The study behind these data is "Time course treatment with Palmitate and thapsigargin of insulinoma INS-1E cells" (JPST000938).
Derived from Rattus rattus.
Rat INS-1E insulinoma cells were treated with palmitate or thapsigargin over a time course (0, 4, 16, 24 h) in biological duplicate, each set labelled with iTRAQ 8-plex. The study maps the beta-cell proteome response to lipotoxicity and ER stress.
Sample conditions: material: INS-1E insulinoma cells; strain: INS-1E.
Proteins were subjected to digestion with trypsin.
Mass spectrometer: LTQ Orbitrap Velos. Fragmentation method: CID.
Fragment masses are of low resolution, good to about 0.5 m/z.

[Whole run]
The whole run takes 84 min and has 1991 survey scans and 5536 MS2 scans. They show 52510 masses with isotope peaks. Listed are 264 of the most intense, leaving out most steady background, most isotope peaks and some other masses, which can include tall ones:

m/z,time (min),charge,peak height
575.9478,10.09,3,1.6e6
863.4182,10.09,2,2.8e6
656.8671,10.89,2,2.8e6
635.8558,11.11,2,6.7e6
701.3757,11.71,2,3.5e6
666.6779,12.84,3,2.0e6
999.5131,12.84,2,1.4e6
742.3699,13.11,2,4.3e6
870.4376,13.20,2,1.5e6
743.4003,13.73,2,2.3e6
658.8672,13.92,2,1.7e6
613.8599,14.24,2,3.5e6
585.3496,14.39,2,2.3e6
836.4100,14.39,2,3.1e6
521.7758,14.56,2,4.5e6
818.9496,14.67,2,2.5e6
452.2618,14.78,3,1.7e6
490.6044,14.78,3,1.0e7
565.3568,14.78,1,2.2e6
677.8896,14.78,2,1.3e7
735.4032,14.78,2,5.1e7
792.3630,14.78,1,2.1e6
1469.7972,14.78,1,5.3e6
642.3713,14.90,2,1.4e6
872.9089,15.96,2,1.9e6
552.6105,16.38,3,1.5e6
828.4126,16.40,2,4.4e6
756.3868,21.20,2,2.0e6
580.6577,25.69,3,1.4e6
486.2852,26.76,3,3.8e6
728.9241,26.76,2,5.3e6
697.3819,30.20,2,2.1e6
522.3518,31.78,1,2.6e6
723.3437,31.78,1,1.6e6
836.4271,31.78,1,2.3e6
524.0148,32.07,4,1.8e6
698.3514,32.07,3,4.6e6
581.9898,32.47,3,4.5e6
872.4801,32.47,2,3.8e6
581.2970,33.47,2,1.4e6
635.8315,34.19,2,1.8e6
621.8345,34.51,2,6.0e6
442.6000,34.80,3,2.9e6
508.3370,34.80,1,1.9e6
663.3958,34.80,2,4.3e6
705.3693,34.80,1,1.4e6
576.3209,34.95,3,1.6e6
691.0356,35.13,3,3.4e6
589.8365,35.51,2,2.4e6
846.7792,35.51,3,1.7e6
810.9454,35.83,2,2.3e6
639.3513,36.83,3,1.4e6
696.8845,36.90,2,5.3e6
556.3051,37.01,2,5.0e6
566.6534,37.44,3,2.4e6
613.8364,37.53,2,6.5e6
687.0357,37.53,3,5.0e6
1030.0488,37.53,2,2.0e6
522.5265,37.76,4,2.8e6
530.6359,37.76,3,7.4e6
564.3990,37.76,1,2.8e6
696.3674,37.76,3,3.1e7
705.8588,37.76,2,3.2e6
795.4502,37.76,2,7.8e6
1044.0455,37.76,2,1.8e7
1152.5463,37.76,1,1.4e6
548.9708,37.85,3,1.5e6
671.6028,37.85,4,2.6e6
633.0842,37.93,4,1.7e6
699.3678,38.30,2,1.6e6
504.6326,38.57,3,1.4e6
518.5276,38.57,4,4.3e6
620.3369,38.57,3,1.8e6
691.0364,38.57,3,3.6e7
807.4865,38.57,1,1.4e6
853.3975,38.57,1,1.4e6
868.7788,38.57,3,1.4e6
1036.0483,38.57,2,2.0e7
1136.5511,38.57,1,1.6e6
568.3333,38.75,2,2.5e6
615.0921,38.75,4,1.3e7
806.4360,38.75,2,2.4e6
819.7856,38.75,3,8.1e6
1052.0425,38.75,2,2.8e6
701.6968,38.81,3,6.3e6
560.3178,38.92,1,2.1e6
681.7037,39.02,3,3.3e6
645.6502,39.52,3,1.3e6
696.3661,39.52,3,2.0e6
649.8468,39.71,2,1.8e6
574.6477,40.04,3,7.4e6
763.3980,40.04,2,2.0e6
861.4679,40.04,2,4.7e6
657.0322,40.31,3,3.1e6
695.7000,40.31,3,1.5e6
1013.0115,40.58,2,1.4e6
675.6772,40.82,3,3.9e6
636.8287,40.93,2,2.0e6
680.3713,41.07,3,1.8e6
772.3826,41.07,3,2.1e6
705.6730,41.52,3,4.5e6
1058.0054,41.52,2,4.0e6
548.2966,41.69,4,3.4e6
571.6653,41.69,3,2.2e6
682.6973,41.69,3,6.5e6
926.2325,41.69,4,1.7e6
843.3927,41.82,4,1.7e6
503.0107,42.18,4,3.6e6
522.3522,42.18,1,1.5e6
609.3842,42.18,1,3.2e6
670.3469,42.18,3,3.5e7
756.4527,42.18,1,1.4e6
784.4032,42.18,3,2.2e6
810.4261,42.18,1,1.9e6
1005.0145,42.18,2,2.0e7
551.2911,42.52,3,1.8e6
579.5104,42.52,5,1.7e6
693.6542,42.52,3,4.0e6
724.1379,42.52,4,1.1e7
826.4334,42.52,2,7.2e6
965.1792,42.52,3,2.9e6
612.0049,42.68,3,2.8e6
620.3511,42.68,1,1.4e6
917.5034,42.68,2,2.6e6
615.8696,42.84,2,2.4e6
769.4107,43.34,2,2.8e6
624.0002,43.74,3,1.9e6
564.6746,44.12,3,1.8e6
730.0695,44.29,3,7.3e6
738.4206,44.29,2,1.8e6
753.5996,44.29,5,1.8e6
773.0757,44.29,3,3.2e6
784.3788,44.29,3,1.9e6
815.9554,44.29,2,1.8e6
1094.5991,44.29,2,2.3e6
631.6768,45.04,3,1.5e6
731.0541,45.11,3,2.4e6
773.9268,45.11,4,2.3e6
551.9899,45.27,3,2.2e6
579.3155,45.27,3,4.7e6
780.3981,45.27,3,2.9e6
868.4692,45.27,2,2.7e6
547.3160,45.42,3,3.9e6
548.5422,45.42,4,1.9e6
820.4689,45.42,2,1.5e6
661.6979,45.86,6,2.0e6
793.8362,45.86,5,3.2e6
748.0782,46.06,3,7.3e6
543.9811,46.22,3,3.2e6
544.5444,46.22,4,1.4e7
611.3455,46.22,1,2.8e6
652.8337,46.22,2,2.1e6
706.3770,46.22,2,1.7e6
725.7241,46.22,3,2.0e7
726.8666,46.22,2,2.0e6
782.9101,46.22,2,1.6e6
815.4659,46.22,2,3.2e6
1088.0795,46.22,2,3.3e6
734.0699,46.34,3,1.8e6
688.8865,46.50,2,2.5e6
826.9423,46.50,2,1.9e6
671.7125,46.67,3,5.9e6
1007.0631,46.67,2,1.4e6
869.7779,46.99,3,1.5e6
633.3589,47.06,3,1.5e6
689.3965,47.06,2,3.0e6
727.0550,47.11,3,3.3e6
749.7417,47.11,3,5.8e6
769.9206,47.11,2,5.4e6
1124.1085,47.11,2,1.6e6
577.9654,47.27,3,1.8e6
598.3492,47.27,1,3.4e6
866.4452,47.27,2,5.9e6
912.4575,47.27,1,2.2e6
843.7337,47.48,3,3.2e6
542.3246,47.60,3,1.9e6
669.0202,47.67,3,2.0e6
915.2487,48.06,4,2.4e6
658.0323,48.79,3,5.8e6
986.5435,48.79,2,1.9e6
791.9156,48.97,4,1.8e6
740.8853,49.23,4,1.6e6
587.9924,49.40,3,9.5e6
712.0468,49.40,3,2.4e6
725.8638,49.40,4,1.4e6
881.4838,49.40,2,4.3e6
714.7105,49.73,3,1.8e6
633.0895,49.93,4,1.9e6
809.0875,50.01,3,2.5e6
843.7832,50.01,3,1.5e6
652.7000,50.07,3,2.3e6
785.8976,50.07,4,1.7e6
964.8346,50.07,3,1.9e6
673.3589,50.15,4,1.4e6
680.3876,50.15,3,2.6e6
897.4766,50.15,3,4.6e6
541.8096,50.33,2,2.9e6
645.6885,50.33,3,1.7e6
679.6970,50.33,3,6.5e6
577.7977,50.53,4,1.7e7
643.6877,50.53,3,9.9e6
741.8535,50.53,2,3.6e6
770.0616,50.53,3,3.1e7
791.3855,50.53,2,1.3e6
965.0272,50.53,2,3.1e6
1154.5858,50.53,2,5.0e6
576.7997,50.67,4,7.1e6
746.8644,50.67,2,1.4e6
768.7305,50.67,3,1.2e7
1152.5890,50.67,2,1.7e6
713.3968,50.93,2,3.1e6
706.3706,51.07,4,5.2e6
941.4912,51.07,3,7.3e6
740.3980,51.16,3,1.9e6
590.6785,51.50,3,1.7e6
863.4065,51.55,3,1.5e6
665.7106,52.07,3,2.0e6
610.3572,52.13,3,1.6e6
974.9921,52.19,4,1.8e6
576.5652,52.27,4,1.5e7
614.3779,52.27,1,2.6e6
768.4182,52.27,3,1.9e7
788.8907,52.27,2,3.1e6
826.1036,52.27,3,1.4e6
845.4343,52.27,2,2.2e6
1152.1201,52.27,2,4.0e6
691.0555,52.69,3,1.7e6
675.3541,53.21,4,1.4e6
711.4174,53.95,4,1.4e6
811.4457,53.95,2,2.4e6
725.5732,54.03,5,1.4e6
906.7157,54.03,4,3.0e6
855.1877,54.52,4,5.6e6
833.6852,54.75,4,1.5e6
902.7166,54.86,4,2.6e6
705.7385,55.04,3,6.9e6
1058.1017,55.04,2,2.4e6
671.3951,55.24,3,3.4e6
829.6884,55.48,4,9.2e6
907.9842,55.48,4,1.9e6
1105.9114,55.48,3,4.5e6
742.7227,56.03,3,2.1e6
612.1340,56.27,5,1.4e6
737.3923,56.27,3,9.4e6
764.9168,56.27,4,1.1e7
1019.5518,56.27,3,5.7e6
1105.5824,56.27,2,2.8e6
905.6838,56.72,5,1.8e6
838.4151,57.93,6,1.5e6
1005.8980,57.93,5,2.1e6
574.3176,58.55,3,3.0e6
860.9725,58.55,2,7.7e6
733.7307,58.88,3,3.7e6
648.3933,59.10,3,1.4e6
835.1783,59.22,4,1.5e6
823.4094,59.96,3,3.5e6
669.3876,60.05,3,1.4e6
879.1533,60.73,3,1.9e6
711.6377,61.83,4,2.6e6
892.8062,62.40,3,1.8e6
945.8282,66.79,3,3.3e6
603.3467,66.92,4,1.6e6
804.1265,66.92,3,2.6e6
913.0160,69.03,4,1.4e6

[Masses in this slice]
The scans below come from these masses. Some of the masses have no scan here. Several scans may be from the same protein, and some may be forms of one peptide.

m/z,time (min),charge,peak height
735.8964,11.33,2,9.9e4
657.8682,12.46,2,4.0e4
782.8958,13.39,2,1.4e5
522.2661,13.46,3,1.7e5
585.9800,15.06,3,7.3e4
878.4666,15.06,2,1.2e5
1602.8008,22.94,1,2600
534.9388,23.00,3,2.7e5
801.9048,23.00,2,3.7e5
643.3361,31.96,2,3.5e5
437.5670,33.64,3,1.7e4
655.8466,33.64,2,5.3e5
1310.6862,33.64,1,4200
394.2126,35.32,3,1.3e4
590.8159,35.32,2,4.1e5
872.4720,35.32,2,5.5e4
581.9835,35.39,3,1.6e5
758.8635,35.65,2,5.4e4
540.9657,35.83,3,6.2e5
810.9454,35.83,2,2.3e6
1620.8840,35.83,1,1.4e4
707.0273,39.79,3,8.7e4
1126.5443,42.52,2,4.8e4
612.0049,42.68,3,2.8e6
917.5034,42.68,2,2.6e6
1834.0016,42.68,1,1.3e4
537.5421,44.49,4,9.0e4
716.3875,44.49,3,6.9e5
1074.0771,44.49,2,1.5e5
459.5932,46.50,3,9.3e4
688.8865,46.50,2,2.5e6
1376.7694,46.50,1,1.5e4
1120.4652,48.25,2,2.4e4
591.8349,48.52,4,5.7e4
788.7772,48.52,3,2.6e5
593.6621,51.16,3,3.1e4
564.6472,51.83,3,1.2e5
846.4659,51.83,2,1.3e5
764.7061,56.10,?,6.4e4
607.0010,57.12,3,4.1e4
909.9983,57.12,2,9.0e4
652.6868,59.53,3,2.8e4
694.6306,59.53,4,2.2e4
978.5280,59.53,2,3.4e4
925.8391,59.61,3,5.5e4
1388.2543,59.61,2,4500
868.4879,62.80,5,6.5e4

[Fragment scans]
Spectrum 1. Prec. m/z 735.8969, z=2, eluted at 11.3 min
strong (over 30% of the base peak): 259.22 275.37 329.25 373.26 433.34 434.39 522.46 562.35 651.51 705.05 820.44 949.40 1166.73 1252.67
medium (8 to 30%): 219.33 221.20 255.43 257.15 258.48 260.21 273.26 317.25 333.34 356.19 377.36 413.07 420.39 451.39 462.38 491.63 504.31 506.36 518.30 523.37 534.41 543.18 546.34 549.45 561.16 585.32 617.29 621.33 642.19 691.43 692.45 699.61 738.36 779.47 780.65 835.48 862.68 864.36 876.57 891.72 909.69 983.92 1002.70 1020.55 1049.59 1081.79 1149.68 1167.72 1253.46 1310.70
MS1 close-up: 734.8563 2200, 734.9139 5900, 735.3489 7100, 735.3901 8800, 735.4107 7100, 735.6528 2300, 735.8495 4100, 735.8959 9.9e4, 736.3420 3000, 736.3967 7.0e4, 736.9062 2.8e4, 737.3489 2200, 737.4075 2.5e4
Putative IDs:
* [iTRAQ8plex]-QEEEEAK[iTRAQ8plex] [near certain]
Fragment ions:
m/z 433.34: b1
m/z 451.39: y1
m/z 522.46: y2
m/z 523.37: y2 isotope
m/z 534.41: a2
m/z 562.35: b2
m/z 651.51: y3
m/z 691.43: b3
m/z 780.65: y4
m/z 820.44: b4
m/z 909.69: y5
m/z 949.40: b5
m/z 1020.55: b6

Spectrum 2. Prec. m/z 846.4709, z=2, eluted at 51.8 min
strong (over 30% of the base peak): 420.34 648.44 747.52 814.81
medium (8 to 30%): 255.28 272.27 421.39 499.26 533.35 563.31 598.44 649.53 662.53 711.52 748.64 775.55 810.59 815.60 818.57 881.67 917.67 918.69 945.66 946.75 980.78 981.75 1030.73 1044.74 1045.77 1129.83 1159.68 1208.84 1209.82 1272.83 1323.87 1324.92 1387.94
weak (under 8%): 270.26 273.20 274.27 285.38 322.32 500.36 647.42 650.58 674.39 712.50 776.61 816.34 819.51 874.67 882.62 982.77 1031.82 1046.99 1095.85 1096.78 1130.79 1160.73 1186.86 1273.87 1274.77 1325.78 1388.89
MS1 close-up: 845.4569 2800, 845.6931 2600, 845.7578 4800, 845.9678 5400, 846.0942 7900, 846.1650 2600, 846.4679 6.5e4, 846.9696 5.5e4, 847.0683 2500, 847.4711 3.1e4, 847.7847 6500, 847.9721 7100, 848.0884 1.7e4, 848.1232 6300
Putative IDs:
* [iTRAQ8plex]-DLDVAVLVGSM[Oxidation]PR [near certain]
Fragment ions:
m/z 255.28: y2-NH3
m/z 272.27: y2
m/z 420.34: b1
m/z 421.39: b1 isotope
m/z 533.35: b2
m/z 563.31: y5
m/z 648.44: b3
m/z 649.53: b3 isotope
m/z 662.53: y6
m/z 747.52: b4
m/z 748.64: b4 isotope
m/z 775.55: y7
m/z 776.61: y7 isotope
m/z 818.57: b5
m/z 819.51: b5 isotope
m/z 874.67: y8
m/z 917.67: b6
m/z 918.69: b6 isotope
m/z 945.66: y9
m/z 946.75: y9 isotope
m/z 1030.73: b7
m/z 1031.82: b7 isotope
m/z 1044.74: y10
m/z 1045.77: y10 isotope
m/z 1129.83: b8
m/z 1130.79: b8 isotope
m/z 1159.68: y11
m/z 1160.73: y11 isotope
m/z 1186.86: b9
m/z 1272.83: y12
m/z 1273.87: b10
m/z 1274.77: b10 isotope

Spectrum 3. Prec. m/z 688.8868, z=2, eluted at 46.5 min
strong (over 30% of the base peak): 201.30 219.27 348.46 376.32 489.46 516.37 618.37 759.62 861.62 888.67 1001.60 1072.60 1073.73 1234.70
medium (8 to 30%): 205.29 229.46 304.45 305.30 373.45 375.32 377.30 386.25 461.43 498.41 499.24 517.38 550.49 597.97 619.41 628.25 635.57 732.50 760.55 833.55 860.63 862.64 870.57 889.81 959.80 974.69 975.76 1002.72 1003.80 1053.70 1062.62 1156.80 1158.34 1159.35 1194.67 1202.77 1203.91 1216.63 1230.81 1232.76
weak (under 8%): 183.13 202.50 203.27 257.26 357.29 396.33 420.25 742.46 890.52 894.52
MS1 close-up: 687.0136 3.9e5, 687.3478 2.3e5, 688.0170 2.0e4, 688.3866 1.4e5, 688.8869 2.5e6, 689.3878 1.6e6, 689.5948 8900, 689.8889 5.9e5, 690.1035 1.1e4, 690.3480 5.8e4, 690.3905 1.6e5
Putative IDs:
* [iTRAQ8plex]-AIENELLDR [near certain]
Fragment ions:
m/z 348.46: a1
m/z 376.32: b1
m/z 377.30: b1 isotope
m/z 386.25: y3-NH3
m/z 461.43: a2
m/z 489.46: b2
m/z 498.41: y4-H2O
m/z 516.37: y4
m/z 517.38: y4 isotope
m/z 618.37: b3
m/z 619.41: b3 isotope
m/z 732.50: b4
m/z 742.46: y6-NH3
m/z 759.62: y6
m/z 760.55: y6 isotope
m/z 833.55: a5
m/z 861.62: b5
m/z 870.57: y7-H2O
m/z 888.67: y7
m/z 889.81: y7 isotope
m/z 974.69: b6
m/z 1001.60: y8
m/z 1002.72: y8 isotope
m/z 1202.77: b8

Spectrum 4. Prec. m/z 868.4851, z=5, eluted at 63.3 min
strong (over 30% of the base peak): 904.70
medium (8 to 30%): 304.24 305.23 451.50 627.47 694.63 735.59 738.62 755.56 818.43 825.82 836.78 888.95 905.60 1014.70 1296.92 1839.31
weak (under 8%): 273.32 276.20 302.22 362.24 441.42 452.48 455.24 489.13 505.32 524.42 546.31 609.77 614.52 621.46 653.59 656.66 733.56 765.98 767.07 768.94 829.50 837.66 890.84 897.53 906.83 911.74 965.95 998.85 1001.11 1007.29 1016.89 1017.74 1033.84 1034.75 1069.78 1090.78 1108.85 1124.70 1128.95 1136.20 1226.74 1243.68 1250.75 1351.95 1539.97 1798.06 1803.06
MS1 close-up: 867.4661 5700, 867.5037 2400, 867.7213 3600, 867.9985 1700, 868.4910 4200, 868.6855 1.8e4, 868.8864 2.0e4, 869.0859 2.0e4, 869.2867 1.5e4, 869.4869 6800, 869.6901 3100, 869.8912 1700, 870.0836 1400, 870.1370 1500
Putative IDs: none found

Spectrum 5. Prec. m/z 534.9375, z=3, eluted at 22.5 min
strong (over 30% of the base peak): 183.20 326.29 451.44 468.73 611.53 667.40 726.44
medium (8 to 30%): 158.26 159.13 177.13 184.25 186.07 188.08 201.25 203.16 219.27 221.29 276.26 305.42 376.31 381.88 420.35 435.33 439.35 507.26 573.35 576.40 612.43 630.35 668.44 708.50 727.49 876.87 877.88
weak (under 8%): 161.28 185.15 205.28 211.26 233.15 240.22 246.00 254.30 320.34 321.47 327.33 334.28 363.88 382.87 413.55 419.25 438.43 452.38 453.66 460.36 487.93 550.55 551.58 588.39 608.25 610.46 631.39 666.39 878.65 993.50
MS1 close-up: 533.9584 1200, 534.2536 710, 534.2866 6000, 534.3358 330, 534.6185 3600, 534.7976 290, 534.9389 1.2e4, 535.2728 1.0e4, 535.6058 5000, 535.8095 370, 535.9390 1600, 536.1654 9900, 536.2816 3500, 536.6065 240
Putative IDs:
* [iTRAQ8plex]-DSC[Carbamidomethyl]PLDC[Carbamidomethyl]K[iTRAQ8plex] [near certain]
Fragment ions:
m/z 363.88: y3++
m/z 420.35: b1 or y4++
m/z 439.35: b5++
m/z 451.44: y1
m/z 452.38: y1 isotope
m/z 468.73: y5++
m/z 487.93: b6-H2O++
m/z 507.26: b2
m/z 611.53: y2
m/z 612.43: y2 isotope
m/z 667.40: b3
m/z 668.44: b3 isotope
m/z 708.50: y3-H2O
m/z 726.44: y3
m/z 727.49: y3 isotope

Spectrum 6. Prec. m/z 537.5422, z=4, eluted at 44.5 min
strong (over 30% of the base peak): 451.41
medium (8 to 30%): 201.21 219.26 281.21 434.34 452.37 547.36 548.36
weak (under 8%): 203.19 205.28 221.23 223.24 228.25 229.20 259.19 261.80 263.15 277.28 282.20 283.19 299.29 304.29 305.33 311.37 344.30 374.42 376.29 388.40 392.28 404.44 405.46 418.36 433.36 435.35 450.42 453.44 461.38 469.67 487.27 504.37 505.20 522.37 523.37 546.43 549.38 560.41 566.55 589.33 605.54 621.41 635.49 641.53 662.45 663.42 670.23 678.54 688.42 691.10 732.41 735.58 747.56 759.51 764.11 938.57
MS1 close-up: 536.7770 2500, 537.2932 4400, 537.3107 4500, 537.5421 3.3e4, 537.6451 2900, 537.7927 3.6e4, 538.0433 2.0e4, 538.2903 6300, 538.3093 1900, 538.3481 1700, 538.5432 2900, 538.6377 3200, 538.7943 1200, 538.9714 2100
Putative IDs:
* [iTRAQ8plex]-ELDM[Oxidation]EPYTVAGVAK[iTRAQ8plex] [near certain]
Fragment ions:
m/z 433.36: y1-H2O
m/z 434.34: b1
m/z 435.35: b1 isotope
m/z 451.41: y1
m/z 452.37: y1 isotope
m/z 522.37: y2
m/z 523.37: y2 isotope
m/z 547.36: b2
m/z 605.54: y9++
m/z 621.41: y3
m/z 662.45: b3
m/z 663.42: b3 isotope
m/z 678.54: y4
m/z 938.57: b5

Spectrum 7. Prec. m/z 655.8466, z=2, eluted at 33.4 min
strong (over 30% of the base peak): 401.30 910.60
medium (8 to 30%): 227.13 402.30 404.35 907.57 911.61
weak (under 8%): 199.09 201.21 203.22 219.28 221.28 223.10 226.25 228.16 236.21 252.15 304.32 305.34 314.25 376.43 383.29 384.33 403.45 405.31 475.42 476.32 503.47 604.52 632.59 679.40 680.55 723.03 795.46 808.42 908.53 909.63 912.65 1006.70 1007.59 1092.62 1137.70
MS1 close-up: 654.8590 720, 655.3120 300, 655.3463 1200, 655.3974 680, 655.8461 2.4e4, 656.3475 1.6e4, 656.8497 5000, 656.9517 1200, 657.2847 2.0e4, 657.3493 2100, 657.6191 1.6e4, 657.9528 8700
Putative IDs:
* [iTRAQ8plex]-VVEYDPER [near certain]
Fragment ions:
m/z 304.32: y2
m/z 376.43: a1
m/z 383.29: y3-H2O
m/z 384.33: y3-NH3
m/z 401.30: y3
m/z 402.30: y3 isotope
m/z 404.35: b1
m/z 405.31: b1 isotope
m/z 475.42: a2
m/z 503.47: b2
m/z 604.52: a3
m/z 679.40: y5
m/z 680.55: y5 isotope
m/z 808.42: y6
m/z 907.57: y7
m/z 908.53: y7 isotope
m/z 910.60: b5
m/z 911.61: b5 isotope
m/z 1007.59: b6

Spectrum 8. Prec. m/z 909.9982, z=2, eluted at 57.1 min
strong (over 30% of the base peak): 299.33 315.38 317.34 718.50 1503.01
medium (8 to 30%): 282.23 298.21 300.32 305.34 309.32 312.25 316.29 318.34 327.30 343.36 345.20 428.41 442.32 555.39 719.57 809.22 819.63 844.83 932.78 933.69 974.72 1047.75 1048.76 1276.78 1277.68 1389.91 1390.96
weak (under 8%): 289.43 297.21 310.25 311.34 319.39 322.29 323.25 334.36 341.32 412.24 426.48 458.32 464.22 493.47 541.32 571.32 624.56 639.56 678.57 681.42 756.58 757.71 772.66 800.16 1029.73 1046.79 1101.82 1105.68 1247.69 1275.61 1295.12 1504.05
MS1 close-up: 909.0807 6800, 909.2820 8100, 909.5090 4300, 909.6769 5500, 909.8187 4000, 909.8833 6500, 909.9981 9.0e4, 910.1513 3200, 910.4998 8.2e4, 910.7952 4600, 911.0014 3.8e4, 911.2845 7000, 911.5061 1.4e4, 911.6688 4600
Putative IDs:
* [iTRAQ8plex]-HLYTLDGGDIINAL [near certain]
Fragment ions:
m/z 299.33: y3-H2O
m/z 317.34: y3
m/z 442.32: b1
m/z 555.39: b2
m/z 718.50: b3
m/z 719.57: b3 isotope
m/z 772.66: y8
m/z 809.22: b12++
m/z 819.63: b4
m/z 844.83: b13++
m/z 932.78: b5
m/z 933.69: b5 isotope
m/z 1029.73: b6-H2O
m/z 1047.75: b6
m/z 1048.76: b6 isotope
m/z 1101.82: y11
m/z 1247.69: y12-NH3
m/z 1276.78: b9
m/z 1389.91: b10
m/z 1390.96: b10 isotope
m/z 1503.01: b11
m/z 1504.05: b11 isotope

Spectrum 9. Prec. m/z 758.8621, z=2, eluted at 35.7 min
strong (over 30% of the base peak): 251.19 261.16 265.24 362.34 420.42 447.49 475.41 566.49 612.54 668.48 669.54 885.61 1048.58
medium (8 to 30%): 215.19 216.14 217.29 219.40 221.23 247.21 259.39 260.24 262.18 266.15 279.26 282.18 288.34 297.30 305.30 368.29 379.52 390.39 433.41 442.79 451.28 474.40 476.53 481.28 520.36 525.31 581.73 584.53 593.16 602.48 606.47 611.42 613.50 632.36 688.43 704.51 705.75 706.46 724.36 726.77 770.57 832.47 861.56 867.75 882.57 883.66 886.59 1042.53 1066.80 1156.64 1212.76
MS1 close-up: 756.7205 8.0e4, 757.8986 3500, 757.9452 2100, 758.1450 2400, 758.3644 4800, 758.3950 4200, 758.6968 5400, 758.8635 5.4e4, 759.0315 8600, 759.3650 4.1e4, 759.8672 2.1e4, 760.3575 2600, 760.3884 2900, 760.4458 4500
Putative IDs:
* [iTRAQ8plex]-GLHGTDYTADY [near certain]
Fragment ions:
m/z 297.30: y2
m/z 362.34: b1
m/z 368.29: y3
m/z 447.49: a2
m/z 451.28: y4-H2O
m/z 475.41: b2
m/z 476.53: b2 isotope
m/z 584.53: a3
m/z 612.54: b3
m/z 613.50: b3 isotope
m/z 632.36: y5
m/z 668.48: b10++
m/z 770.57: b5
m/z 885.61: b6
m/z 886.59: b6 isotope
m/z 1042.53: y9
m/z 1048.58: b7

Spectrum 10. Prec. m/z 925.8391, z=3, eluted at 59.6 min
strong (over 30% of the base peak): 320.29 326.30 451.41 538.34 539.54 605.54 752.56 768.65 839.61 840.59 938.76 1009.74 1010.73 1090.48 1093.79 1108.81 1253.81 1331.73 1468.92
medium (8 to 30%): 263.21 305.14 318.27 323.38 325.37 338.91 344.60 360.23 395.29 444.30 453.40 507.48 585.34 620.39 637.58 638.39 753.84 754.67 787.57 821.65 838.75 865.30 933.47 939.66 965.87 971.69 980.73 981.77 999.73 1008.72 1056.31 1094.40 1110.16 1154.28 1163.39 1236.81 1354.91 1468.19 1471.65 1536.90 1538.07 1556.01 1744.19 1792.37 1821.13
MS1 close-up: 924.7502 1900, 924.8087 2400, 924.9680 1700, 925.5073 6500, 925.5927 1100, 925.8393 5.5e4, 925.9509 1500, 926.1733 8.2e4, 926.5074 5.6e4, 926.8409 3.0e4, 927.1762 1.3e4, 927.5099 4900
Putative IDs:
* [iTRAQ8plex]-GGSVYPDIC[Carbamidomethyl]TISLVAVSDVSK[iTRAQ8plex] [near certain]
Fragment ions:
m/z 451.41: y1
m/z 538.34: y2
m/z 605.54: b4
m/z 637.58: y3
m/z 752.56: y4
m/z 768.65: b5
m/z 821.65: y5-H2O
m/z 839.61: y5
m/z 938.76: y6
m/z 939.66: y6 isotope
m/z 980.73: b7
m/z 1009.74: y7
m/z 1010.73: y7 isotope
m/z 1093.79: b8
m/z 1108.81: y8
m/z 1154.28: b20-H2O++
m/z 1163.39: b20++
m/z 1253.81: b9
m/z 1354.91: b10
m/z 1536.90: b12-H2O
m/z 1538.07: b12-H2O isotope

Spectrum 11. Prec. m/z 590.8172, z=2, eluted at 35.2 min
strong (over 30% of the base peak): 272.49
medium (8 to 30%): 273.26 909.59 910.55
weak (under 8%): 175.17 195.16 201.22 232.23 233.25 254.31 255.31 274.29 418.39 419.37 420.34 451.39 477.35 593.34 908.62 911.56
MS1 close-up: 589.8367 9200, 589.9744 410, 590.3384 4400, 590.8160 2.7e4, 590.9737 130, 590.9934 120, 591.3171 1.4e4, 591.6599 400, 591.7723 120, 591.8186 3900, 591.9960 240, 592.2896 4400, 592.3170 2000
Putative IDs:
* [iTRAQ8plex]-NFLDDPR [very likely]
Fragment ions:
m/z 175.17: y1
m/z 254.31: y2-H2O
m/z 272.49: y2
m/z 419.37: b1
m/z 909.59: b5
m/z 910.55: b5 isotope

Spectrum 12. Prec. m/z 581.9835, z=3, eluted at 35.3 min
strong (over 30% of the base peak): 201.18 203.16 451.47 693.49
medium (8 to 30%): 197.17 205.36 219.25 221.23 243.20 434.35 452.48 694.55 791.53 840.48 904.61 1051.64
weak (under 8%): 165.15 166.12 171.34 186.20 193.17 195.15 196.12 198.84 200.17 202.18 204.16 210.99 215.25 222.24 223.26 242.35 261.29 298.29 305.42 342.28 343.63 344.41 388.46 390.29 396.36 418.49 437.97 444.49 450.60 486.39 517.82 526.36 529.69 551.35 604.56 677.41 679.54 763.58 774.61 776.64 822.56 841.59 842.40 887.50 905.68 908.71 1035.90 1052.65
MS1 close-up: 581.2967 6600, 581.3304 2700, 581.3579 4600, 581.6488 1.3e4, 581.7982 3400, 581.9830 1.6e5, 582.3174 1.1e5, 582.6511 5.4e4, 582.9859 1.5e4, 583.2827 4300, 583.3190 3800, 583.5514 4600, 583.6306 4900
Putative IDs:
* [iTRAQ8plex]-EQDNLM[Oxidation]LEK[iTRAQ8plex] [near certain]
Fragment ions:
m/z 396.36: b4++
m/z 434.35: b1
m/z 451.47: y1
m/z 452.48: y1 isotope
m/z 677.41: b3
m/z 693.49: y3
m/z 694.55: y3 isotope
m/z 791.53: b4
m/z 822.56: y4-H2O
m/z 840.48: y4
m/z 841.59: y4 isotope
m/z 904.61: b5
m/z 905.68: b5 isotope
m/z 1051.64: b6
m/z 1052.65: b6 isotope

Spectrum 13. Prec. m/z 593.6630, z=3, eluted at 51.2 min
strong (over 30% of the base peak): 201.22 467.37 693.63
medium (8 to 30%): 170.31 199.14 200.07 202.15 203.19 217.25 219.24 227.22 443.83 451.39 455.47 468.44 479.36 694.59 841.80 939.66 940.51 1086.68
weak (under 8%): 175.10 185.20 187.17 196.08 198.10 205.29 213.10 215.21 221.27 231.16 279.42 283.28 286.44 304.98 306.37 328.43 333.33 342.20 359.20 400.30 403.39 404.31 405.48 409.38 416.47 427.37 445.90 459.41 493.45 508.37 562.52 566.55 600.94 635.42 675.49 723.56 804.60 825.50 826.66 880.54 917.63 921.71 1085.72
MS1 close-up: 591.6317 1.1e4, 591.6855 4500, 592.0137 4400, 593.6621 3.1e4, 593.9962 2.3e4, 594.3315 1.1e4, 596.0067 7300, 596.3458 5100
Putative IDs: no confident match

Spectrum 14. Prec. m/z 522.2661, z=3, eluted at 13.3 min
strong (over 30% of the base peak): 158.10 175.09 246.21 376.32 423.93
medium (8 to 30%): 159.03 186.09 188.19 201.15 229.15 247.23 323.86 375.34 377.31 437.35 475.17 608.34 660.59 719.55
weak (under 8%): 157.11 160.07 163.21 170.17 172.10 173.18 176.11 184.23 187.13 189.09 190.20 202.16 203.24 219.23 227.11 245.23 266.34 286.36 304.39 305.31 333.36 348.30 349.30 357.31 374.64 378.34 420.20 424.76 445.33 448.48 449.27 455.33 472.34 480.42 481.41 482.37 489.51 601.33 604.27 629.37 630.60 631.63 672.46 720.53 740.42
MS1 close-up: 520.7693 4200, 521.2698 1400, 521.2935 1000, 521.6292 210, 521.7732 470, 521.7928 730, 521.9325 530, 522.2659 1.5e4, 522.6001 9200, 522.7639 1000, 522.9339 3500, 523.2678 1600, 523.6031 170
Putative IDs:
* [iTRAQ8plex]-AVEDAEDREAR [near certain]
Fragment ions:
m/z 158.10: y1-NH3
m/z 175.09: y1
m/z 188.19: y3++
m/z 229.15: y2-NH3
m/z 246.21: y2
m/z 323.86: y5++
m/z 348.30: a1
m/z 375.34: y3
m/z 376.32: b1
m/z 377.31: b1 isotope
m/z 423.93: y7++
m/z 475.17: b2
m/z 604.27: b3
m/z 660.59: b9++
m/z 719.55: b4
m/z 720.53: b4 isotope

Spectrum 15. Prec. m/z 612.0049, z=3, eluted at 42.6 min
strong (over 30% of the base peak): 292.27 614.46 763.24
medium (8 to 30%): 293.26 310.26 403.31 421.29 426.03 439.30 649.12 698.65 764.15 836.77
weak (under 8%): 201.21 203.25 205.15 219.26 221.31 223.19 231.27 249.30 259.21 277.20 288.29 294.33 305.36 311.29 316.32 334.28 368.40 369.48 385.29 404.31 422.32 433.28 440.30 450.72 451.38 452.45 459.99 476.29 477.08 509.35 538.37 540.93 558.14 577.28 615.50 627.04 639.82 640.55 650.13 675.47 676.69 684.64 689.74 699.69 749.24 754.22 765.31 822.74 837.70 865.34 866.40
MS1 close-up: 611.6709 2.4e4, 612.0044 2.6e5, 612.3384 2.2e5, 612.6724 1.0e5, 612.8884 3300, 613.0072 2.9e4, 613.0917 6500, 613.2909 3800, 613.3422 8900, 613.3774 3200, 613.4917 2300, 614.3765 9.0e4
Putative IDs:
* [iTRAQ8plex]-K[iTRAQ8plex]ITEDTVEFGS [near certain]
Fragment ions:
m/z 292.27: y3-H2O
m/z 310.26: y3
m/z 421.29: y4-H2O
m/z 422.32: y4-H2O isotope
m/z 426.03: b2++
m/z 439.30: y4
m/z 440.30: y4 isotope
m/z 649.12: b6++
m/z 698.65: b7++
m/z 763.24: b8++
m/z 822.74: a2
m/z 836.77: b9++

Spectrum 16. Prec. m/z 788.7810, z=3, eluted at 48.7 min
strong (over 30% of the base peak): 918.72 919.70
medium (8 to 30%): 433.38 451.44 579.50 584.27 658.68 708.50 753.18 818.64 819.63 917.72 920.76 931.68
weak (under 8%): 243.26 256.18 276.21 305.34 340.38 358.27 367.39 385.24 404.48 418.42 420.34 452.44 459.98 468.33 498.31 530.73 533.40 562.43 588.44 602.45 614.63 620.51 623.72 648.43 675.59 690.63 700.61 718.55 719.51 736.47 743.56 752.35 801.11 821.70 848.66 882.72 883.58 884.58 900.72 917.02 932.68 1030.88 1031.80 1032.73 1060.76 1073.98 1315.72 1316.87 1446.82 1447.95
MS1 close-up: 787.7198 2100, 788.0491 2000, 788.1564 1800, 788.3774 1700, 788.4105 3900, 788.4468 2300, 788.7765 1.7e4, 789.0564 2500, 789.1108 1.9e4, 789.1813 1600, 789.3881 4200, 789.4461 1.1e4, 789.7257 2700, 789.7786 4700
Putative IDs:
* [iTRAQ8plex]-QSQAVIEDASLPLEQK[iTRAQ8plex] [near certain]
Fragment ions:
m/z 433.38: b1
m/z 451.44: y1
m/z 452.44: y1 isotope
m/z 459.98: y5++
m/z 562.43: y2-NH3
m/z 579.50: y2
m/z 588.44: b8++
m/z 620.51: a3
m/z 648.43: b3
m/z 658.68: b10-H2O++
m/z 708.50: y3
m/z 719.51: b4
m/z 818.64: b5
m/z 819.63: b5 isotope
m/z 821.70: y4
m/z 884.58: b14-H2O++
m/z 900.72: y5-H2O
m/z 918.72: y5
m/z 919.70: y5 isotope
m/z 931.68: b6
m/z 932.68: b6 isotope
m/z 1060.76: b7
m/z 1446.82: b11
m/z 1447.95: b11 isotope

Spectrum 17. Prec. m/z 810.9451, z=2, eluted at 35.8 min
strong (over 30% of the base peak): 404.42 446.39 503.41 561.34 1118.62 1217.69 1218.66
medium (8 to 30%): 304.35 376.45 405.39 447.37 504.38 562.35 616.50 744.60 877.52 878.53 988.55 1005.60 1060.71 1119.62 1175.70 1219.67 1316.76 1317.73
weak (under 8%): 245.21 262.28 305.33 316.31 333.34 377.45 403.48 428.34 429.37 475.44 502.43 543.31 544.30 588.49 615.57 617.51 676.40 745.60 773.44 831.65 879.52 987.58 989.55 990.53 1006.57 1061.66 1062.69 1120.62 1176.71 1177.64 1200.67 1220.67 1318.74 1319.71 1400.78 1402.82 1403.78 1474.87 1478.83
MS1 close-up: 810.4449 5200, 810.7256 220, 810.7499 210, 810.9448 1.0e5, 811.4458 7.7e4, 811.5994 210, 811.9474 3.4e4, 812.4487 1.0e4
Putative IDs:
* [iTRAQ8plex]-VVIQSNDDIASR [near certain]
Fragment ions:
m/z 245.21: y2-NH3
m/z 262.28: y2
m/z 316.31: y3-NH3
m/z 333.34: y3
m/z 376.45: a1
m/z 404.42: b1
m/z 405.39: b1 isotope
m/z 428.34: y4-H2O
m/z 446.39: y4
m/z 447.37: y4 isotope
m/z 475.44: a2
m/z 503.41: b2
m/z 504.38: b2 isotope
m/z 543.31: y5-H2O
m/z 561.34: y5
m/z 562.35: y5 isotope
m/z 588.49: a3
m/z 616.50: b3
m/z 617.51: b3 isotope
m/z 676.40: y6
m/z 744.60: b4
m/z 745.60: b4 isotope
m/z 773.44: y7-NH3
m/z 831.65: b5
m/z 877.52: y8
m/z 878.53: y8 isotope
m/z 987.58: y9-H2O
m/z 988.55: y9-NH3
m/z 989.55: y9-NH3 isotope
m/z 1005.60: y9
m/z 1006.57: y9 isotope
m/z 1060.71: b7
m/z 1061.66: b7 isotope
m/z 1118.62: y10
m/z 1119.62: y10 isotope
m/z 1175.70: b8
m/z 1176.71: b8 isotope
m/z 1200.67: y11-NH3
m/z 1217.69: y11
m/z 1218.66: y11 isotope

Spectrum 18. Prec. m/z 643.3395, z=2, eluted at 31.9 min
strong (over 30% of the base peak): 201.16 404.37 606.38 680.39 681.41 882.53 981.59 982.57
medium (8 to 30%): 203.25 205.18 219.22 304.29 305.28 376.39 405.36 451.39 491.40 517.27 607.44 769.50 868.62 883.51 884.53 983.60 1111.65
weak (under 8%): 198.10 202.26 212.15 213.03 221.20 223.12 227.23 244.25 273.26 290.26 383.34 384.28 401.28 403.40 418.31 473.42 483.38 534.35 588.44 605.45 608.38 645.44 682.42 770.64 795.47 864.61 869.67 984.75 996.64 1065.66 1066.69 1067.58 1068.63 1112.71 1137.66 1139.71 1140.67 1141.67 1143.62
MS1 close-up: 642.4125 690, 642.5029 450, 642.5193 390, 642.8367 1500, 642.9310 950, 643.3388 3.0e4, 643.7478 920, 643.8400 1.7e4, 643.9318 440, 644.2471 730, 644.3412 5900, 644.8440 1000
Putative IDs:
* [iTRAQ8plex]-VSDYVQDR [near certain]
Fragment ions:
m/z 273.26: y2-NH3
m/z 290.26: y2
m/z 376.39: a1
m/z 401.28: y3-NH3
m/z 404.37: b1
m/z 405.36: b1 isotope
m/z 418.31: y3
m/z 473.42: b2-H2O
m/z 491.40: b2
m/z 517.27: y4
m/z 588.44: b3-H2O
m/z 606.38: b3
m/z 607.44: b3 isotope
m/z 680.39: y5
m/z 681.41: y5 isotope
m/z 769.50: b4
m/z 770.64: b4 isotope
m/z 795.47: y6
m/z 868.62: b5
m/z 869.67: b5 isotope
m/z 882.53: y7
m/z 883.51: y7 isotope
m/z 996.64: b6
m/z 1111.65: b7
m/z 1112.71: b7 isotope

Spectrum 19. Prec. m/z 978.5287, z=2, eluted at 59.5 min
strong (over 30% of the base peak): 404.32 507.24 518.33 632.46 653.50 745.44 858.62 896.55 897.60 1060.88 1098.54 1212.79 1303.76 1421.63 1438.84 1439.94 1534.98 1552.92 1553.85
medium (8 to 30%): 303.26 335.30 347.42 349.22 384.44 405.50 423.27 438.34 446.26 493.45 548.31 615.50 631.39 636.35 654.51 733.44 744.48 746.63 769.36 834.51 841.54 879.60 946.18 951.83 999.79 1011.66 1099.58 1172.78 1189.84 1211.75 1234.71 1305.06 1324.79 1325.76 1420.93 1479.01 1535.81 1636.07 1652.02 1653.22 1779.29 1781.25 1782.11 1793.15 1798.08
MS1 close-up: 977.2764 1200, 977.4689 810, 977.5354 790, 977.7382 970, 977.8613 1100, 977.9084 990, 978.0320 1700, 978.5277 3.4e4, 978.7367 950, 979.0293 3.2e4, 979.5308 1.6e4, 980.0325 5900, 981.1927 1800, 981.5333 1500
Putative IDs:
* [iTRAQ8plex]-VNNLISDQDFFALR [near certain]
Fragment ions:
m/z 404.32: b1
m/z 405.50: b1 isotope
m/z 518.33: b2
m/z 615.50: b3-NH3
m/z 632.46: b3
m/z 636.35: y5-NH3
m/z 653.50: y5
m/z 654.51: y5 isotope
m/z 745.44: b4
m/z 746.63: b4 isotope
m/z 841.54: b5-NH3
m/z 858.62: b5
m/z 879.60: y7-NH3
m/z 896.55: y7
m/z 1011.66: y8
m/z 1060.88: b7
m/z 1098.54: y9
m/z 1099.58: y9 isotope
m/z 1211.75: y10
m/z 1303.76: b9
m/z 1324.79: y11
m/z 1325.76: y11 isotope
m/z 1438.84: y12
m/z 1439.94: y12 isotope
m/z 1552.92: y13
m/z 1553.85: y13 isotope
m/z 1652.02: b12-NH3
m/z 1782.11: b13

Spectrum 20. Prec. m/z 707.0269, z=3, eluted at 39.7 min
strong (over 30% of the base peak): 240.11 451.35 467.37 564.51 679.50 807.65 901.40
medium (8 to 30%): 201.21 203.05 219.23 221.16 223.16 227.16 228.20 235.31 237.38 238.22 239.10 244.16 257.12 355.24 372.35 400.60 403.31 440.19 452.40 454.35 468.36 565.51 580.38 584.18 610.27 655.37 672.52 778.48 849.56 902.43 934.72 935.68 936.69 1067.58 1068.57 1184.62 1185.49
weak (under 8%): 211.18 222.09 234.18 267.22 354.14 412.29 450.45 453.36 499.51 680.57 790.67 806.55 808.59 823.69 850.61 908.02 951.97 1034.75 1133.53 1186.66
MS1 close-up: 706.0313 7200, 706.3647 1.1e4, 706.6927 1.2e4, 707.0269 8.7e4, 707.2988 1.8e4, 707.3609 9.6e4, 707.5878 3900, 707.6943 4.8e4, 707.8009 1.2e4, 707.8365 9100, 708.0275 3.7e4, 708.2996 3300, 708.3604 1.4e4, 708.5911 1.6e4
Putative IDs: unidentified

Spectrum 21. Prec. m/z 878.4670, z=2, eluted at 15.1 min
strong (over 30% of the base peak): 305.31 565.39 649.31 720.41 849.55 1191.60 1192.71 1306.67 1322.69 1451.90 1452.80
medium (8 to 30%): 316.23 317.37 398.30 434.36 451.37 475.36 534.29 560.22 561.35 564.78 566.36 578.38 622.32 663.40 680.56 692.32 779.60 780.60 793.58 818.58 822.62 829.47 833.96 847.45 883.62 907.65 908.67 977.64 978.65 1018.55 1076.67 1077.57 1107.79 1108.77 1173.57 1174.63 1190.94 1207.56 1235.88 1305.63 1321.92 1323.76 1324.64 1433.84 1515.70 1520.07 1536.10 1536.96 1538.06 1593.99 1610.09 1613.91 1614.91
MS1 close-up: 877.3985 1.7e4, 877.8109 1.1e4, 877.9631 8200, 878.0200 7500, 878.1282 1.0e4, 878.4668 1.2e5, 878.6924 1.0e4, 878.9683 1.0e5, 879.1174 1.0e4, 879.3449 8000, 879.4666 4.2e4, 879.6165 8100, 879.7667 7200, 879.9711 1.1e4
Putative IDs:
* [iTRAQ8plex]-ESGAAEQVDNK[iTRAQ8plex] [near certain]
Fragment ions:
m/z 434.36: b1
m/z 451.37: y1
m/z 560.22: b3-H2O
m/z 565.39: y2
m/z 566.36: y2 isotope
m/z 578.38: b3
m/z 649.31: b4
m/z 663.40: y3-NH3
m/z 680.56: y3
m/z 720.41: b5
m/z 779.60: y4
m/z 849.55: b6
m/z 907.65: y5
m/z 977.64: b7
m/z 978.65: b7 isotope
m/z 1018.55: y6-H2O
m/z 1076.67: b8
m/z 1077.57: b8 isotope
m/z 1107.79: y7
m/z 1108.77: y7 isotope
m/z 1173.57: b9-H2O
m/z 1174.63: b9-NH3
m/z 1191.60: b9
m/z 1192.71: b9 isotope
m/z 1235.88: y9
m/z 1305.63: b10
m/z 1322.69: y10
m/z 1323.76: y10 isotope

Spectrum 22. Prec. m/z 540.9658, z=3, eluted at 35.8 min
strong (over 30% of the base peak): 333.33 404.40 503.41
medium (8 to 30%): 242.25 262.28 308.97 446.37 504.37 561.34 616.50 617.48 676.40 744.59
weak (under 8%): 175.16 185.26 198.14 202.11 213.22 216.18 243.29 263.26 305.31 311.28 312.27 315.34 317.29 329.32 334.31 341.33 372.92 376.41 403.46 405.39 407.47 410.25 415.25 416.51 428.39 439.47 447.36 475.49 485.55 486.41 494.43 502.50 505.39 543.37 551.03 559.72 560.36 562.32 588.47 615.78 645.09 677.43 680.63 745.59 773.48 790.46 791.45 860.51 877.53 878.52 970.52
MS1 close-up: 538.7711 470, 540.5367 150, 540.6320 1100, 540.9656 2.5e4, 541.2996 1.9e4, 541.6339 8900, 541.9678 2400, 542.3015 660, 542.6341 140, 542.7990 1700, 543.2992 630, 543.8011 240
Same neutral mass as scan 17, at another charge and at about the same time. The peaks in common include that scan's b3, b4, y2, y3, y4, y5, y6 and y8.
Putative IDs:
* [iTRAQ8plex]-VVIQSNDDIASR [near certain]
Fragment ions:
m/z 175.16: y1
m/z 262.28: y2
m/z 308.97: b3++
m/z 333.33: y3
m/z 376.41: a1
m/z 404.40: b1
m/z 405.39: b1 isotope
m/z 428.39: y4-H2O
m/z 439.47: y8++
m/z 446.37: y4
m/z 447.36: y4 isotope
m/z 503.41: b2 or y9++
m/z 561.34: y5
m/z 562.32: y5 isotope
m/z 616.50: b3
m/z 617.48: b3 isotope
m/z 645.09: b9++
m/z 676.40: y6
m/z 677.43: y6 isotope
m/z 744.59: b4
m/z 745.59: b4 isotope
m/z 790.46: y7
m/z 791.45: y7 isotope
m/z 860.51: y8-NH3
m/z 877.53: y8
m/z 878.52: y8 isotope

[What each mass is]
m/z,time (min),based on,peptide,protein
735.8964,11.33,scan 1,[iTRAQ8plex]-QEEEEAK[iTRAQ8plex],Huwe1
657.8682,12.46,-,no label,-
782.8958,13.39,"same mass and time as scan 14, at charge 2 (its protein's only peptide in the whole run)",[iTRAQ8plex]-AVEDAEDREAR,Sppl2a (rests on one peptide)
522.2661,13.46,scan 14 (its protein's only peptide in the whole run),[iTRAQ8plex]-AVEDAEDREAR,Sppl2a (rests on one peptide)
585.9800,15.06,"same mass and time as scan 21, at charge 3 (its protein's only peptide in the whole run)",[iTRAQ8plex]-ESGAAEQVDNK[iTRAQ8plex],Ankfy1 (rests on one peptide)
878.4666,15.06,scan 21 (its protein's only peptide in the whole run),[iTRAQ8plex]-ESGAAEQVDNK[iTRAQ8plex],Ankfy1 (rests on one peptide)
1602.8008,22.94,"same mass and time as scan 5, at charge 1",[iTRAQ8plex]-DSC[Carbamidomethyl]PLDC[Carbamidomethyl]K[iTRAQ8plex],Srsf3
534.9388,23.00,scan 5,[iTRAQ8plex]-DSC[Carbamidomethyl]PLDC[Carbamidomethyl]K[iTRAQ8plex],Srsf3
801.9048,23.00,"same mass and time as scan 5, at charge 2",[iTRAQ8plex]-DSC[Carbamidomethyl]PLDC[Carbamidomethyl]K[iTRAQ8plex],Srsf3
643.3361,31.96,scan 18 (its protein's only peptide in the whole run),[iTRAQ8plex]-VSDYVQDR,Mettl1 (rests on one peptide)
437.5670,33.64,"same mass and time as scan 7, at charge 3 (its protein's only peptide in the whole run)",[iTRAQ8plex]-VVEYDPER,Dkc1 (rests on one peptide)
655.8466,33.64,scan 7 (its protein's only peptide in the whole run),[iTRAQ8plex]-VVEYDPER,Dkc1 (rests on one peptide)
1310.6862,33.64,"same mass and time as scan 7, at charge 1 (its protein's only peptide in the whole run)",[iTRAQ8plex]-VVEYDPER,Dkc1 (rests on one peptide)
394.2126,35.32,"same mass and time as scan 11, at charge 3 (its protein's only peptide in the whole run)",[iTRAQ8plex]-NFLDDPR,Ccdc9 (rests on one peptide)
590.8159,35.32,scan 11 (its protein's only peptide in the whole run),[iTRAQ8plex]-NFLDDPR,Ccdc9 (rests on one peptide)
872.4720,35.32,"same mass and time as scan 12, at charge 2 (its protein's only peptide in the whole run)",[iTRAQ8plex]-EQDNLM[Oxidation]LEK[iTRAQ8plex],Zswim8 (rests on one peptide)
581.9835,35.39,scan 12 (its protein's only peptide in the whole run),[iTRAQ8plex]-EQDNLM[Oxidation]LEK[iTRAQ8plex],Zswim8 (rests on one peptide)
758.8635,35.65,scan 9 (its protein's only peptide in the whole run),[iTRAQ8plex]-GLHGTDYTADY,Ipo13 (rests on one peptide)
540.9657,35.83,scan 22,[iTRAQ8plex]-VVIQSNDDIASR,Usp9x
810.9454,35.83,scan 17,[iTRAQ8plex]-VVIQSNDDIASR,Usp9x
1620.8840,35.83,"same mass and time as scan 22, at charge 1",[iTRAQ8plex]-VVIQSNDDIASR,Usp9x
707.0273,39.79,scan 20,no label,-
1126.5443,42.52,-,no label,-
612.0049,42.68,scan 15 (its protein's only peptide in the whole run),[iTRAQ8plex]-K[iTRAQ8plex]ITEDTVEFGS,Abcd3 (rests on one peptide)
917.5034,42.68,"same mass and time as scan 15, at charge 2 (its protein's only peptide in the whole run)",[iTRAQ8plex]-K[iTRAQ8plex]ITEDTVEFGS,Abcd3 (rests on one peptide)
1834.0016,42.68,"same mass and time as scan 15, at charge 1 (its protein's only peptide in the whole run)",[iTRAQ8plex]-K[iTRAQ8plex]ITEDTVEFGS,Abcd3 (rests on one peptide)
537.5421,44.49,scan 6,[iTRAQ8plex]-ELDM[Oxidation]EPYTVAGVAK[iTRAQ8plex],Usp9x
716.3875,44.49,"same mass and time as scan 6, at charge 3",[iTRAQ8plex]-ELDM[Oxidation]EPYTVAGVAK[iTRAQ8plex],Usp9x
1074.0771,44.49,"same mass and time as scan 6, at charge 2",[iTRAQ8plex]-ELDM[Oxidation]EPYTVAGVAK[iTRAQ8plex],Usp9x
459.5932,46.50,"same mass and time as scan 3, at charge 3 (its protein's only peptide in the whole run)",[iTRAQ8plex]-AIENELLDR,Gss (rests on one peptide)
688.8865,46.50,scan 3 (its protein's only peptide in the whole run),[iTRAQ8plex]-AIENELLDR,Gss (rests on one peptide)
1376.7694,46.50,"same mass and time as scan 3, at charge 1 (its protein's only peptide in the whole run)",[iTRAQ8plex]-AIENELLDR,Gss (rests on one peptide)
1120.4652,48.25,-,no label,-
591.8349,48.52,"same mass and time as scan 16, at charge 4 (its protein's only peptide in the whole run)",[iTRAQ8plex]-QSQAVIEDASLPLEQK[iTRAQ8plex],Iqgap2 (rests on one peptide)
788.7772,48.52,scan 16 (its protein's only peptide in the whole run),[iTRAQ8plex]-QSQAVIEDASLPLEQK[iTRAQ8plex],Iqgap2 (rests on one peptide)
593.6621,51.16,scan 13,no label,-
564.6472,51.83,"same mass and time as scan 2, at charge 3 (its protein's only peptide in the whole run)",[iTRAQ8plex]-DLDVAVLVGSM[Oxidation]PR,Mdh1 (rests on one peptide)
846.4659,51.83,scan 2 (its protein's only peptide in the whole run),[iTRAQ8plex]-DLDVAVLVGSM[Oxidation]PR,Mdh1 (rests on one peptide)
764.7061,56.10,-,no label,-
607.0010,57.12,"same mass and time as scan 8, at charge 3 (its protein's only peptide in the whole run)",[iTRAQ8plex]-HLYTLDGGDIINAL,Rack1 (rests on one peptide)
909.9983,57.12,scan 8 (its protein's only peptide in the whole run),[iTRAQ8plex]-HLYTLDGGDIINAL,Rack1 (rests on one peptide)
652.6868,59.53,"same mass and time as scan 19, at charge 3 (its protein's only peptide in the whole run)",[iTRAQ8plex]-VNNLISDQDFFALR,Lysmd3 (rests on one peptide)
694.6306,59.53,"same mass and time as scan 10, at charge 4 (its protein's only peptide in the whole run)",[iTRAQ8plex]-GGSVYPDIC[Carbamidomethyl]TISLVAVSDVSK[iTRAQ8plex],Prmt3 (rests on one peptide)
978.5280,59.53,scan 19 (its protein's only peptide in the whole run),[iTRAQ8plex]-VNNLISDQDFFALR,Lysmd3 (rests on one peptide)
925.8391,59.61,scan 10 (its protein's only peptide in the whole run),[iTRAQ8plex]-GGSVYPDIC[Carbamidomethyl]TISLVAVSDVSK[iTRAQ8plex],Prmt3 (rests on one peptide)
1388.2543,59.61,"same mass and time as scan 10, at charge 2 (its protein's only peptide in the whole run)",[iTRAQ8plex]-GGSVYPDIC[Carbamidomethyl]TISLVAVSDVSK[iTRAQ8plex],Prmt3 (rests on one peptide)
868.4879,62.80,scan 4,no label,-

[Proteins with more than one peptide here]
- Scans 6, 17 and 22: 2 peptides of ubiquitinyl hydrolase 1 (Usp9x, A0A0G2K2C7, Rattus norvegicus). These scans cover residues 782-793 and 1826-1839 of its 2559 residues.